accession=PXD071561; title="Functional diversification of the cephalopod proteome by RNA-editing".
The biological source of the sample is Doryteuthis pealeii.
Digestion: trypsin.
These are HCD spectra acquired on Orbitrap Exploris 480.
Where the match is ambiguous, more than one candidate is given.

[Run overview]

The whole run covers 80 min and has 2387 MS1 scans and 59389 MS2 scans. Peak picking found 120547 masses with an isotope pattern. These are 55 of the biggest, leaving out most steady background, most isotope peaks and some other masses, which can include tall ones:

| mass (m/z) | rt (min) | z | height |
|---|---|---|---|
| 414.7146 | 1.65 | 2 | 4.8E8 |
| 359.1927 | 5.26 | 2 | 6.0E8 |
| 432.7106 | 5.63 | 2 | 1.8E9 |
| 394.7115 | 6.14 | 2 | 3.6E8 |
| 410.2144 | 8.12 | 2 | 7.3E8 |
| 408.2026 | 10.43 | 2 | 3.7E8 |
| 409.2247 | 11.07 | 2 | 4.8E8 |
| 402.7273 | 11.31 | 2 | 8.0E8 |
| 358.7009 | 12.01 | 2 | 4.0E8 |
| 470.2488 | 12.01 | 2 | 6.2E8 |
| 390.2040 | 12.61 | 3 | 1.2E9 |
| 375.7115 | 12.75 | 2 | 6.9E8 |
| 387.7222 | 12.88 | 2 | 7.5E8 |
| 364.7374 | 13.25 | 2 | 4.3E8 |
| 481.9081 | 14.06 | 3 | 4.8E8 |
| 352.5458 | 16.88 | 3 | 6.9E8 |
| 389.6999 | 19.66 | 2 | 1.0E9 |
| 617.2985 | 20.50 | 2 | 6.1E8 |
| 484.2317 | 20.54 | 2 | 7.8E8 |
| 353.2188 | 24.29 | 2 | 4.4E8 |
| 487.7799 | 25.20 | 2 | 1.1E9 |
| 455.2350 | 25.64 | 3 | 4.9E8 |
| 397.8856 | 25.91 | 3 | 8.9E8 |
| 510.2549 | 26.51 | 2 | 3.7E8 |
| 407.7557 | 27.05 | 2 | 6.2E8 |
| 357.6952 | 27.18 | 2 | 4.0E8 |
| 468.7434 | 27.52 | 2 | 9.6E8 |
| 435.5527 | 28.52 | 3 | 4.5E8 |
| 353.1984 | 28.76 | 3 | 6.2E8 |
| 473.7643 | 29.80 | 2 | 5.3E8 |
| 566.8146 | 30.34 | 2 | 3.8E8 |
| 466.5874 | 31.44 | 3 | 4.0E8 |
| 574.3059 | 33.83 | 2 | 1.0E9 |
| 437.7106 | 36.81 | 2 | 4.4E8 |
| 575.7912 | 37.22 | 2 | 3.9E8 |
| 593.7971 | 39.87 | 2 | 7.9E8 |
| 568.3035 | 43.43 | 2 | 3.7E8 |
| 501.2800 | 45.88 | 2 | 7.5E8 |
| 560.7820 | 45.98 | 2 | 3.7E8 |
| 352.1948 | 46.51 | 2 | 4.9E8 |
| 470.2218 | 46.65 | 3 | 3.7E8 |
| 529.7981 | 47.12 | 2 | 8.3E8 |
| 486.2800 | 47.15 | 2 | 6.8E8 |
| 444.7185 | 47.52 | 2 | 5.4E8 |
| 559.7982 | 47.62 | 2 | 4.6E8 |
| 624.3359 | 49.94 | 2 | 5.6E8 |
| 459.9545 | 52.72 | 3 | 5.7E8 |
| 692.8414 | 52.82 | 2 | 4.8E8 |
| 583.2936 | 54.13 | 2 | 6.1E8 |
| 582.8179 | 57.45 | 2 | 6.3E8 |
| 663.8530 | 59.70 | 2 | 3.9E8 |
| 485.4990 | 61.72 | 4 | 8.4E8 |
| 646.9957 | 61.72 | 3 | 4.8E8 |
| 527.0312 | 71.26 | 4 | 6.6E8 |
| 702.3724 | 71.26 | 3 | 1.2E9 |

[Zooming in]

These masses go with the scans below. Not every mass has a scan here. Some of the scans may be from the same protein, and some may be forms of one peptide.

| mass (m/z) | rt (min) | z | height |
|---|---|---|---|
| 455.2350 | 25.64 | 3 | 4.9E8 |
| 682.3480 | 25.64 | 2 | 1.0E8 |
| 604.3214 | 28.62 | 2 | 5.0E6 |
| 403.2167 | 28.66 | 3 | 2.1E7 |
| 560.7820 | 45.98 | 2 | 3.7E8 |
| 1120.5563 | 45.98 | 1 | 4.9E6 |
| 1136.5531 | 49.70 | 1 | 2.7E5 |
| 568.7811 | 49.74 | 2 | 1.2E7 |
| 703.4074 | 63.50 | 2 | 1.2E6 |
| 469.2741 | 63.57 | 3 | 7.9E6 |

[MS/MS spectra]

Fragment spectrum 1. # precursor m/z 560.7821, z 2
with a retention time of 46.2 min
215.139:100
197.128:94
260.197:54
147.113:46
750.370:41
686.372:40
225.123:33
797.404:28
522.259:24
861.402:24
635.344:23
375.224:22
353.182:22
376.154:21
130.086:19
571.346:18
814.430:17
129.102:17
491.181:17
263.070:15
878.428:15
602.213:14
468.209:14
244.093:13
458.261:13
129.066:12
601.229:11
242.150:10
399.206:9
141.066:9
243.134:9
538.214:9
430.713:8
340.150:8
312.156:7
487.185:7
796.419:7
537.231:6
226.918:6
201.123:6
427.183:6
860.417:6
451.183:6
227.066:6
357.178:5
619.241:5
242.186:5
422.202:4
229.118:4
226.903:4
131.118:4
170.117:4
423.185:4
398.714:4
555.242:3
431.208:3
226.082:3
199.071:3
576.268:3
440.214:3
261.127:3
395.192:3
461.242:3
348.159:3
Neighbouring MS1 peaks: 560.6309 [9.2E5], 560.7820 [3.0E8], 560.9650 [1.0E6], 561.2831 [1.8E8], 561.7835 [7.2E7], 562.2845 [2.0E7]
Assigned peaks:
m/z 215.139: a2
m/z 260.197: y2
m/z 147.113: y1
m/z 750.370: y6
m/z 686.372: y6-CH4SO
m/z 225.123: b2-H2O
m/z 522.259: y4
m/z 861.402: y7-NH3
m/z 635.344: y5
m/z 375.224: y3
m/z 353.182: b3-H2O
m/z 376.154: int. DLM[Oxidation]
m/z 130.086: y1-NH3
m/z 571.346: y5-CH4SO
m/z 814.430: y7-CH4SO
m/z 129.102: y1-H2O
m/z 491.181: int. DLM[Oxidation]D
m/z 263.070: int. M[Oxidation]D
m/z 878.428: y7
m/z 468.209: b4-H2O
m/z 244.093: int. QD
m/z 458.261: y4-CH4SO
m/z 242.150: int. LQ
m/z 243.134: b2
m/z 430.713: y7-H2O(2+)
m/z 201.123: int. DL-CO
m/z 860.417: y7-H2O
m/z 357.178: int. LQD
m/z 242.186: y2-H2O
m/z 229.118: int. DL
m/z 431.208: y7-NH3(2+)
m/z 261.127: int. LM[Oxidation]
Call: ELQDLM[Oxidation]DIK
Estimated confidence: confident
Other possibilities: -

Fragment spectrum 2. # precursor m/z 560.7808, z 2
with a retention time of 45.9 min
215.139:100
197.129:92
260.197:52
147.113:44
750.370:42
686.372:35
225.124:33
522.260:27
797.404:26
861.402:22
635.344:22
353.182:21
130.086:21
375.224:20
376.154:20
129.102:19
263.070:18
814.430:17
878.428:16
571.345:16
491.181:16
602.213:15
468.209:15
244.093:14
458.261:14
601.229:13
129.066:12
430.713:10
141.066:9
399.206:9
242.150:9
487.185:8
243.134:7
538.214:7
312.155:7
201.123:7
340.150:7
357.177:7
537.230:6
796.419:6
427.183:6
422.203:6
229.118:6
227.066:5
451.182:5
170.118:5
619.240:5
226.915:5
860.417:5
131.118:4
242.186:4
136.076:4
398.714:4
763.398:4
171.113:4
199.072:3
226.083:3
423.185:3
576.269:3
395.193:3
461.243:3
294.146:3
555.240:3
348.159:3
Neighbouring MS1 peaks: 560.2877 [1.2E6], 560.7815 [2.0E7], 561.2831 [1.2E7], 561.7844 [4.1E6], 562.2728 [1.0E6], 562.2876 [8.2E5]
Same precursor as scan 1 and at about the same time. Shared peaks include scan 1's b2, y1, y2, y3, y4, y5, y6 and y7.
Assigned peaks:
m/z 215.139: a2
m/z 260.197: y2
m/z 147.113: y1
m/z 750.370: y6
m/z 686.372: y6-CH4SO
m/z 225.124: b2-H2O
m/z 522.260: y4
m/z 861.402: y7-NH3
m/z 635.344: y5
m/z 353.182: b3-H2O
m/z 130.086: y1-NH3
m/z 375.224: y3
m/z 376.154: int. DLM[Oxidation]
m/z 129.102: y1-H2O
m/z 263.070: int. M[Oxidation]D
m/z 814.430: y7-CH4SO
m/z 878.428: y7
m/z 571.345: y5-CH4SO
m/z 491.181: int. DLM[Oxidation]D
m/z 468.209: b4-H2O
m/z 244.093: int. QD
m/z 458.261: y4-CH4SO
m/z 430.713: y7-H2O(2+)
m/z 242.150: int. LQ
m/z 243.134: b2
m/z 201.123: int. DL-CO
m/z 357.177: int. LQD
m/z 229.118: int. DL
m/z 860.417: y7-H2O
m/z 242.186: y2-H2O
Call: ELQDLM[Oxidation]DIK
Estimated confidence: confident
Other possibilities: -

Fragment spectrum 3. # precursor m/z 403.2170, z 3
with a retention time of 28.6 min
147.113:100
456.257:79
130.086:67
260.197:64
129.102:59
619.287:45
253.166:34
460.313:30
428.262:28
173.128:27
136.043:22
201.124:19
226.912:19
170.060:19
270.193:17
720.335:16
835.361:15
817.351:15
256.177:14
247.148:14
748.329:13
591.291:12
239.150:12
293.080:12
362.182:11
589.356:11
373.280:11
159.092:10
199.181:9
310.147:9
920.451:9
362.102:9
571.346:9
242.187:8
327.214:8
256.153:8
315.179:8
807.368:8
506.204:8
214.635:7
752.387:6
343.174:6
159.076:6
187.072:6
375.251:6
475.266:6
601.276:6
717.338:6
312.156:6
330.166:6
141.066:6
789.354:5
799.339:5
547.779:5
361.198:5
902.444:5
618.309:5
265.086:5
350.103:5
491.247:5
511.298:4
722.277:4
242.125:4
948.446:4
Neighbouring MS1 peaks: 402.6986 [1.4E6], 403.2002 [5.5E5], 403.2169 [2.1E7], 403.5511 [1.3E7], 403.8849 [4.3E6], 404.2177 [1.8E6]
Assigned peaks:
m/z 147.113: y1
m/z 456.257: b4
m/z 130.086: y1-NH3
m/z 260.197: y2
m/z 129.102: y1-H2O
m/z 619.287: b5
m/z 253.166: b2-NH3
m/z 460.313: y4
m/z 428.262: a4
m/z 173.128: int. SI-CO
m/z 201.124: int. SI
m/z 270.193: b2
m/z 720.335: a6
m/z 835.361: b7
m/z 817.351: b7-H2O
m/z 748.329: b6
m/z 591.291: a5
m/z 293.080: int. EM[Dioxidation]
m/z 589.356: y5
m/z 373.280: y3
m/z 310.147: b5(2+)
m/z 920.451: a8
m/z 571.346: y5-H2O
m/z 242.187: y2-H2O
m/z 327.214: b3
m/z 807.368: a7
m/z 506.204: int. RGEM[Dioxidation]
m/z 752.387: y6
m/z 343.174: int. RGE
m/z 159.076: int. GE-CO
m/z 187.072: int. GE
m/z 601.276: b5-H2O
m/z 312.156: int. ESI-H2O
m/z 330.166: int. ESI
m/z 547.779: y9(2+)
m/z 265.086: int. EM[Dioxidation]-CO
m/z 350.103: int. GEM[Dioxidation]
m/z 948.446: b8
Call: LRGEM[Dioxidation]ESILK
Estimated confidence: probable
Other possibilities: -

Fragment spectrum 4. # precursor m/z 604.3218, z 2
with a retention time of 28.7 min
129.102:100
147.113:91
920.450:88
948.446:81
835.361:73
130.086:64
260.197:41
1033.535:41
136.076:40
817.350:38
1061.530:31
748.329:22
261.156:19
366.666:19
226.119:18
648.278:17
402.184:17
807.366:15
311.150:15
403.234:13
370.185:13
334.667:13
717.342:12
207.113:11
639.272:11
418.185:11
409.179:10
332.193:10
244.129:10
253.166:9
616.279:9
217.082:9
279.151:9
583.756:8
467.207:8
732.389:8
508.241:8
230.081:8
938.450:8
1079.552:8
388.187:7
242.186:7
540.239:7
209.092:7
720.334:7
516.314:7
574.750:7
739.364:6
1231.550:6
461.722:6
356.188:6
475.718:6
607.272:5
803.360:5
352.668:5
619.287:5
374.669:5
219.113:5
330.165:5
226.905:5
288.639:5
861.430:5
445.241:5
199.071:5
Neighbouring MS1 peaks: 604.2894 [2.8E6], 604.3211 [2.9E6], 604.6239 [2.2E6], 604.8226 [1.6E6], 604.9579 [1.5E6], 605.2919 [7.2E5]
Same neutral mass as scan 3, in a different charge state and at about the same time. Recurring here: that scan's b5, b6, b7, b8, y1 and y2.
Assigned peaks:
m/z 129.102: y1-H2O
m/z 147.113: y1
m/z 920.450: a8
m/z 948.446: b8
m/z 835.361: b7
m/z 130.086: y1-NH3
m/z 260.197: y2
m/z 1033.535: a9
m/z 817.350: b7-H2O
m/z 1061.530: b9
m/z 748.329: b6
m/z 807.366: a7
m/z 418.185: b7(2+)
m/z 409.179: b7-H2O(2+)
m/z 253.166: b2-NH3
m/z 217.082: int. ES
m/z 938.450: y8
m/z 242.186: y2-H2O
m/z 720.334: a6
m/z 619.287: b5
m/z 374.669: b6(2+)
m/z 330.165: int. ESI
m/z 199.071: int. ES-H2O
Call: LRGEM[Dioxidation]ESILK
Estimated confidence: probable
Other possibilities: -

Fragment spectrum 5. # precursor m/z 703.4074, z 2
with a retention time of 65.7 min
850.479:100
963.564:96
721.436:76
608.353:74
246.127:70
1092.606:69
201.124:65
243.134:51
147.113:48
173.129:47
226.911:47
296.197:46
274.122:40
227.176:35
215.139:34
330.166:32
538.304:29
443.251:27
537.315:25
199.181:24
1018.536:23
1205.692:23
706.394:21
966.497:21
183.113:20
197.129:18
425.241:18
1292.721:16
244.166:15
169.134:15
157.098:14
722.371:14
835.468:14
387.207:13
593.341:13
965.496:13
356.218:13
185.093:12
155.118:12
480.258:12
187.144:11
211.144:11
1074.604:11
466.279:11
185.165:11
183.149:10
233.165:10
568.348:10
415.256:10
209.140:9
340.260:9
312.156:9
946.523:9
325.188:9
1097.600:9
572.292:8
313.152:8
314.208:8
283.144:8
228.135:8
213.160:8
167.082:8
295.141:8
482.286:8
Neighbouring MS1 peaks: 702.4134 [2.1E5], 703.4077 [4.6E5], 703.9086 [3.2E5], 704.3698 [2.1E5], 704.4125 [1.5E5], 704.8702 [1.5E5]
Assigned peaks:
m/z 850.479: y7
m/z 963.564: y8
m/z 721.436: y6
m/z 608.353: y5
m/z 1092.606: y9
m/z 201.124: b2
m/z 243.134: int. LE
m/z 147.113: y1
m/z 173.129: a2
m/z 296.197: b3-H2O
m/z 215.139: int. LE-CO
m/z 330.166: int. SLE
m/z 443.251: b4
m/z 537.315: y4
m/z 1205.692: y10
m/z 183.113: b2-H2O
m/z 425.241: b4-H2O
m/z 1292.721: y11
m/z 356.218: int. LEL
m/z 1074.604: y9-H2O
m/z 466.279: y3
m/z 415.256: a4
m/z 312.156: int. SLE-H2O
m/z 314.208: b3
m/z 482.286: y8(2+)
Call: LSLELEIAAYRK
Estimated confidence: confident
Other possibilities: -

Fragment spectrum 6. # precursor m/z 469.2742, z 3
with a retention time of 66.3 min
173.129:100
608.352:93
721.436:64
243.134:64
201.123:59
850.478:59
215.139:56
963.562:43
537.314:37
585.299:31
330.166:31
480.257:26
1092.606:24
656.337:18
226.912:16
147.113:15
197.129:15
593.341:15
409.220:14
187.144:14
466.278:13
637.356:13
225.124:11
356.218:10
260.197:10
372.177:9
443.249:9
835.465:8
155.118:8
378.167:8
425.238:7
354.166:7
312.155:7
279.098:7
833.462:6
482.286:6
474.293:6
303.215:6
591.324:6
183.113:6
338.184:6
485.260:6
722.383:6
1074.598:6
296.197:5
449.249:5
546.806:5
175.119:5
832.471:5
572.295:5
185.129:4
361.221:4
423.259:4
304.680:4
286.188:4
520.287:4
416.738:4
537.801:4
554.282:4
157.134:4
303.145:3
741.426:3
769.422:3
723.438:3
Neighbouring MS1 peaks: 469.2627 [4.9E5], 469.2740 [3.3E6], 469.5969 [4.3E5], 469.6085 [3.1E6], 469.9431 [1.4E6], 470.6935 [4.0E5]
Same neutral mass as scan 5, at another charge. Recurring here: that scan's y3, y4, y5, y6, y7, y8, y8(2+) and y9.
Assigned peaks:
m/z 173.129: a2
m/z 608.352: y5
m/z 721.436: y6
m/z 243.134: int. LE
m/z 201.123: b2
m/z 850.478: y7
m/z 215.139: int. LE-CO
m/z 963.562: y8
m/z 537.314: y4
m/z 330.166: int. SLE
m/z 1092.606: y9
m/z 147.113: y1
m/z 466.278: y3
m/z 225.124: int. LE-H2O
m/z 356.218: int. LEL
m/z 372.177: int. ELE
m/z 443.249: b4
m/z 425.238: b4-H2O
m/z 354.166: int. ELE-H2O
m/z 312.155: int. SLE-H2O
m/z 482.286: y8(2+)
m/z 303.215: y2
m/z 591.324: y5-NH3
m/z 183.113: b2-H2O
m/z 485.260: int. LELE
m/z 1074.598: y9-H2O
m/z 296.197: b3-H2O
m/z 449.249: y3-NH3
m/z 546.806: y9(2+)
m/z 832.471: y7-H2O
m/z 185.129: int. IA
m/z 361.221: y6(2+)
m/z 304.680: y5(2+)
m/z 286.188: y2-NH3
m/z 520.287: y4-NH3
m/z 416.738: y7-H2O(2+)
m/z 537.801: y9-H2O(2+)
m/z 157.134: int. IA-CO
Call: LSLELEIAAYRK
Estimated confidence: confident
Other possibilities: -

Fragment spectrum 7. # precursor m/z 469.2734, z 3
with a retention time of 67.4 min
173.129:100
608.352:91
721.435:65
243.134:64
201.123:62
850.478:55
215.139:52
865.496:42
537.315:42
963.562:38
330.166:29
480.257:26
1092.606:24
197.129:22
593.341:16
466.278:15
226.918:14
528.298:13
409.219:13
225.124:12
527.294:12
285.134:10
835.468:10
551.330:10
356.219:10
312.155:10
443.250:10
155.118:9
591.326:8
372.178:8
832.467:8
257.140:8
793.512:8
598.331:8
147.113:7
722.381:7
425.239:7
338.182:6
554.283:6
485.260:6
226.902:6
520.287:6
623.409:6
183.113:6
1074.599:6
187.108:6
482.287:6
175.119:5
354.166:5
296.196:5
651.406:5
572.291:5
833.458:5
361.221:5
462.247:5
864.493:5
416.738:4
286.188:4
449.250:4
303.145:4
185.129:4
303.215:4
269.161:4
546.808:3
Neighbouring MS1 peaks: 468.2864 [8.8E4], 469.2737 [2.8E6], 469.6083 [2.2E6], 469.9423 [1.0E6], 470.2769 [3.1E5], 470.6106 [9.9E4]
Same neutral mass as scan 5, at another charge, but 2 min later. Shared peaks include that scan's y3, y4, y5, y6, y7, y8, y8(2+) and y9.
Assigned peaks:
m/z 173.129: a2
m/z 608.352: y5
m/z 721.435: y6
m/z 243.134: int. LE
m/z 201.123: b2
m/z 850.478: y7
m/z 215.139: int. LE-CO
m/z 537.315: y4
m/z 963.562: y8
m/z 330.166: int. SLE
m/z 1092.606: y9
m/z 466.278: y3
m/z 225.124: int. LE-H2O
m/z 356.219: int. LEL
m/z 312.155: int. SLE-H2O
m/z 443.250: b4
m/z 591.326: y5-NH3
m/z 372.178: int. ELE
m/z 832.467: y7-H2O
m/z 147.113: y1
m/z 425.239: b4-H2O
m/z 485.260: int. LELE
m/z 520.287: y4-NH3
m/z 183.113: b2-H2O
m/z 1074.599: y9-H2O
m/z 482.287: y8(2+)
m/z 354.166: int. ELE-H2O
m/z 296.196: b3-H2O
m/z 833.458: y7-NH3
m/z 361.221: y6(2+)
m/z 462.247: int. AAYR
m/z 416.738: y7-H2O(2+)
m/z 286.188: y2-NH3
m/z 449.250: y3-NH3
m/z 185.129: int. IA
m/z 303.215: y2
m/z 269.161: y4(2+)
m/z 546.808: y9(2+)
Call: LSLELEIAAYRK
Estimated confidence: confident
Other possibilities: -

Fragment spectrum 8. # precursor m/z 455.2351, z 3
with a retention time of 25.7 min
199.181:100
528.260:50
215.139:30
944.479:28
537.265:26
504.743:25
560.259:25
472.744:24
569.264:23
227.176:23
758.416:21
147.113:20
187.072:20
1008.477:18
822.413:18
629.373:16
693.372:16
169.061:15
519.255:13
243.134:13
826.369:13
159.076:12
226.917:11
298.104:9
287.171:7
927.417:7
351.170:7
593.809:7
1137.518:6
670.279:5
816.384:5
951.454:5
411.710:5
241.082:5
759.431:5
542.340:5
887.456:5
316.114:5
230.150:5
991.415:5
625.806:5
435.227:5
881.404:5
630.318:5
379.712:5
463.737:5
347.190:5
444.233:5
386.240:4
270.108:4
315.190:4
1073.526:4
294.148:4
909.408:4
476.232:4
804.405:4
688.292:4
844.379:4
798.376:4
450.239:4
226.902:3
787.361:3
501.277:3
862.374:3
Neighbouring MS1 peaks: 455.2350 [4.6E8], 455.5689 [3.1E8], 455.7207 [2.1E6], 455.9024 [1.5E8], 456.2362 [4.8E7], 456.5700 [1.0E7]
Assigned peaks:
m/z 199.181: a2
m/z 215.139: int. LE-CO
m/z 944.479: y9-CH4SO
m/z 537.265: y10-CH4SO(2+)
m/z 504.743: y9(2+)
m/z 560.259: y10-H2O(2+)
m/z 472.744: y9-CH4SO(2+)
m/z 569.264: y10(2+)
m/z 227.176: b2
m/z 758.416: y7-CH4SO
m/z 147.113: y1
m/z 187.072: int. EG
m/z 1008.477: y9
m/z 822.413: y7
m/z 629.373: y6-CH4SO
m/z 693.372: y6
m/z 169.061: int. EG-H2O
m/z 243.134: int. LE
m/z 159.076: int. EG-CO
m/z 298.104: int. EGE-H2O
m/z 287.171: y3-CH4SO
m/z 351.170: y3
m/z 593.809: y11-CH4SO(2+)
m/z 1137.518: y10
m/z 951.454: y8
m/z 411.710: y7(2+)
m/z 542.340: y5-CH4SO
m/z 887.456: y8-CH4SO
m/z 316.114: int. EGE
m/z 230.150: y2-CH4SO
m/z 625.806: y11(2+)
m/z 379.712: y7-CH4SO(2+)
m/z 347.190: y6(2+)
m/z 444.233: y8-CH4SO(2+)
m/z 386.240: y4-CH4SO
m/z 315.190: y6-CH4SO(2+)
m/z 1073.526: y10-CH4SO
m/z 294.148: y2
m/z 476.232: y8(2+)
m/z 804.405: y7-H2O
m/z 450.239: y4
Call: LLEGEESRVGM[Oxidation]K
Estimated confidence: confident
Other possibilities: -

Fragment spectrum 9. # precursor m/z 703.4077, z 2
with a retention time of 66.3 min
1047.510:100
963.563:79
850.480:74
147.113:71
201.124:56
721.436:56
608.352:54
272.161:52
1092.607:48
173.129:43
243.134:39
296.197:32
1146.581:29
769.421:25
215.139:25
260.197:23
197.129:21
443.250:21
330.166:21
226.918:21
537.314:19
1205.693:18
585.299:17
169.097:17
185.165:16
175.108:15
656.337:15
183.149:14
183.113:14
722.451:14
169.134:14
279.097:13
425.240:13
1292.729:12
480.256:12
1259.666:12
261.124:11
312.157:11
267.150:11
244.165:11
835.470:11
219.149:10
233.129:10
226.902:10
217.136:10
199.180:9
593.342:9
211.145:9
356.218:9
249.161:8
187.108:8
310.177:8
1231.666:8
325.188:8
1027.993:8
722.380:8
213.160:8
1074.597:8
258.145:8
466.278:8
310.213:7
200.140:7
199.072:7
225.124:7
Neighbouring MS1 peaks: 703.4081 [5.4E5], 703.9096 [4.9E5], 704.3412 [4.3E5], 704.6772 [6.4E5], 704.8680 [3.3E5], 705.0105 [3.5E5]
The same neutral mass as scan 6, at another charge and at about the same time. The peaks in common include that scan's y1, y3, y4, y5, y6, y7, y8 and y9.
Assigned peaks:
m/z 963.563: y8
m/z 850.480: y7
m/z 147.113: y1
m/z 201.124: b2
m/z 721.436: y6
m/z 608.352: y5
m/z 1092.607: y9
m/z 173.129: a2
m/z 243.134: int. LE
m/z 296.197: b3-H2O
m/z 215.139: int. LE-CO
m/z 443.250: b4
m/z 330.166: int. SLE
m/z 537.314: y4
m/z 1205.693: y10
m/z 183.113: b2-H2O
m/z 425.240: b4-H2O
m/z 1292.729: y11
m/z 312.157: int. SLE-H2O
m/z 356.218: int. LEL
m/z 1074.597: y9-H2O
m/z 466.278: y3
m/z 225.124: int. LE-H2O
Call: LSLELEIAAYRK
Estimated confidence: confident
Other possibilities: -

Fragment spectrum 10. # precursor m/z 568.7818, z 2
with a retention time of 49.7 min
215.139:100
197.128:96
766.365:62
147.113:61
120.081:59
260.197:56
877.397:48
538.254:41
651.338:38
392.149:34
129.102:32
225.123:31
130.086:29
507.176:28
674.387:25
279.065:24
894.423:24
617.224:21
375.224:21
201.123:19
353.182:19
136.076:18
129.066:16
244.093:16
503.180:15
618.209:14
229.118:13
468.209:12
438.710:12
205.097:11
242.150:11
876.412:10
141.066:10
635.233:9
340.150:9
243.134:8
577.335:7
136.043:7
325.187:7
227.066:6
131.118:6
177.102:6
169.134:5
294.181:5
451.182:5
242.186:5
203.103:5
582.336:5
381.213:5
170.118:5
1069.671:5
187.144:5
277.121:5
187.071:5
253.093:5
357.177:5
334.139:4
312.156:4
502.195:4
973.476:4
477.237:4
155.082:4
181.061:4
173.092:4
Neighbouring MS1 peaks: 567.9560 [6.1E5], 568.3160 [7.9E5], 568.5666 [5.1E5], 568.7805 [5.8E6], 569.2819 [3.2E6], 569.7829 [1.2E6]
Compared with scan 1, the neutral mass is about 16.00 Da heavier. Shared peaks include that scan's b2, y1, y2 and y3. Shifted by that mass: scan 1's y4 to 538.254, y5 to 651.338, y6 to 766.365, y7 to 894.423.
Assigned peaks:
m/z 215.139: a2
m/z 766.365: y6
m/z 147.113: y1
m/z 260.197: y2
m/z 877.397: y7-NH3
m/z 538.254: y4
m/z 651.338: y5
m/z 392.149: int. DLM[Dioxidation]
m/z 129.102: y1-H2O
m/z 225.123: b2-H2O
m/z 130.086: y1-NH3
m/z 507.176: int. DLM[Dioxidation]D
m/z 279.065: int. M[Dioxidation]D
m/z 894.423: y7
m/z 375.224: y3
m/z 201.123: int. DL-CO
m/z 353.182: b3-H2O
m/z 244.093: int. QD
m/z 229.118: int. DL
m/z 468.209: b4-H2O
m/z 438.710: y7-H2O(2+)
m/z 242.150: int. LQ
m/z 876.412: y7-H2O
m/z 243.134: b2
m/z 242.186: y2-H2O
m/z 277.121: int. LM[Dioxidation]
m/z 357.177: int. LQD
Call: ELQDLM[Dioxidation]DIK
Estimated confidence: probable
Other possibilities: -

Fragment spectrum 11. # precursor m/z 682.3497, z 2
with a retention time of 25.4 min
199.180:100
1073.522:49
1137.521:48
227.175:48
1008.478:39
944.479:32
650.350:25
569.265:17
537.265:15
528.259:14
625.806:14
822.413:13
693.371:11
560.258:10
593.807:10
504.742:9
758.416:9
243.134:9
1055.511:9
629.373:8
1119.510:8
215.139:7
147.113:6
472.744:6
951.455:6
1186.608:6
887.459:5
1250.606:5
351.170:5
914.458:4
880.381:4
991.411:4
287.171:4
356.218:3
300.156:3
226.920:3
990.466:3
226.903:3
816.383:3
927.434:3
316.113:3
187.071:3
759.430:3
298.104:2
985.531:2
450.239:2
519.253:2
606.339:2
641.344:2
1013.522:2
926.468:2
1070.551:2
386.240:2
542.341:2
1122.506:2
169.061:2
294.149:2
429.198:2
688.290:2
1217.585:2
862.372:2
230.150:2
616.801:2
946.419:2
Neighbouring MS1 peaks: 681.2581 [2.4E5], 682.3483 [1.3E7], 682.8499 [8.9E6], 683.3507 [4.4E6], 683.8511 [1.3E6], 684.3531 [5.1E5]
The same neutral mass as scan 8, in a different charge state and at about the same time. Recurring here: scan 8's y6, y7, y8, y9, y9(2+), y10, y10(2+) and y11(2+).
Assigned peaks:
m/z 199.180: a2
m/z 1073.522: y10-CH4SO
m/z 1137.521: y10
m/z 227.175: b2
m/z 1008.478: y9
m/z 944.479: y9-CH4SO
m/z 650.350: p-CH4SO(2+)
m/z 569.265: y10(2+)
m/z 537.265: y10-CH4SO(2+)
m/z 625.806: y11(2+)
m/z 822.413: y7
m/z 693.371: y6
m/z 560.258: y10-H2O(2+)
m/z 593.807: y11-CH4SO(2+)
m/z 504.742: y9(2+)
m/z 758.416: y7-CH4SO
m/z 243.134: int. LE
m/z 629.373: y6-CH4SO
m/z 1119.510: y10-H2O
m/z 215.139: int. LE-CO
m/z 147.113: y1
m/z 472.744: y9-CH4SO(2+)
m/z 951.455: y8
m/z 1186.608: y11-CH4SO
m/z 887.459: y8-CH4SO
m/z 1250.606: y11
m/z 351.170: y3
m/z 914.458: b8
m/z 287.171: y3-CH4SO
m/z 356.218: b3
m/z 300.156: int. LEG
m/z 990.466: y9-H2O
m/z 316.113: int. EGE
m/z 187.071: int. EG
m/z 298.104: int. EGE-H2O
m/z 985.531: a9
m/z 450.239: y4
m/z 606.339: y5
m/z 1013.522: b9
m/z 1070.551: b10
m/z 386.240: y4-CH4SO
m/z 542.341: y5-CH4SO
m/z 169.061: int. EG-H2O
m/z 294.149: y2
m/z 429.198: int. LEGE
m/z 1217.585: b11
m/z 230.150: y2-CH4SO
m/z 616.801: y11-H2O(2+)
Call: LLEGEESRVGM[Oxidation]K
Estimated confidence: confident
Other possibilities: -

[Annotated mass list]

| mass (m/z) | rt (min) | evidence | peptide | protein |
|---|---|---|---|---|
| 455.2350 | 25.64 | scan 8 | LLEGEESRVGM[Oxidation]K | 70 kDa neurofilament protein (Q01241) |
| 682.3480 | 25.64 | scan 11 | LLEGEESRVGM[Oxidation]K | 70 kDa neurofilament protein (Q01241) |
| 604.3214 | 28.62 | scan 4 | LRGEM[Dioxidation]ESILK | 70 kDa neurofilament protein (Q01241) |
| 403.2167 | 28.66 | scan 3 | LRGEM[Dioxidation]ESILK | 70 kDa neurofilament protein (Q01241) |
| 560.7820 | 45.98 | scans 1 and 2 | ELQDLM[Oxidation]DIK | 70 kDa neurofilament protein (Q01241) |
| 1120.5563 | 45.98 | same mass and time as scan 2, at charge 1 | ELQDLM[Oxidation]DIK | 70 kDa neurofilament protein (Q01241) |
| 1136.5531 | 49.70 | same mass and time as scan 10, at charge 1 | ELQDLM[Dioxidation]DIK | 70 kDa neurofilament protein (Q01241) |
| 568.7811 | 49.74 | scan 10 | ELQDLM[Dioxidation]DIK | 70 kDa neurofilament protein (Q01241) |
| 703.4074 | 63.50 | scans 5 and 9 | LSLELEIAAYRK | 70 kDa neurofilament protein (Q01241) |
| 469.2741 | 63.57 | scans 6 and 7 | LSLELEIAAYRK | 70 kDa neurofilament protein (Q01241) |

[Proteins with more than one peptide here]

- Scans 1, 2, 3, 4, 5, 6, 7, 8, 9, 10 and 11: 4 peptides of 70 kDa neurofilament protein (Q01241, Doryteuthis pealeii). These scans cover residues 410-452 of its 615 residues.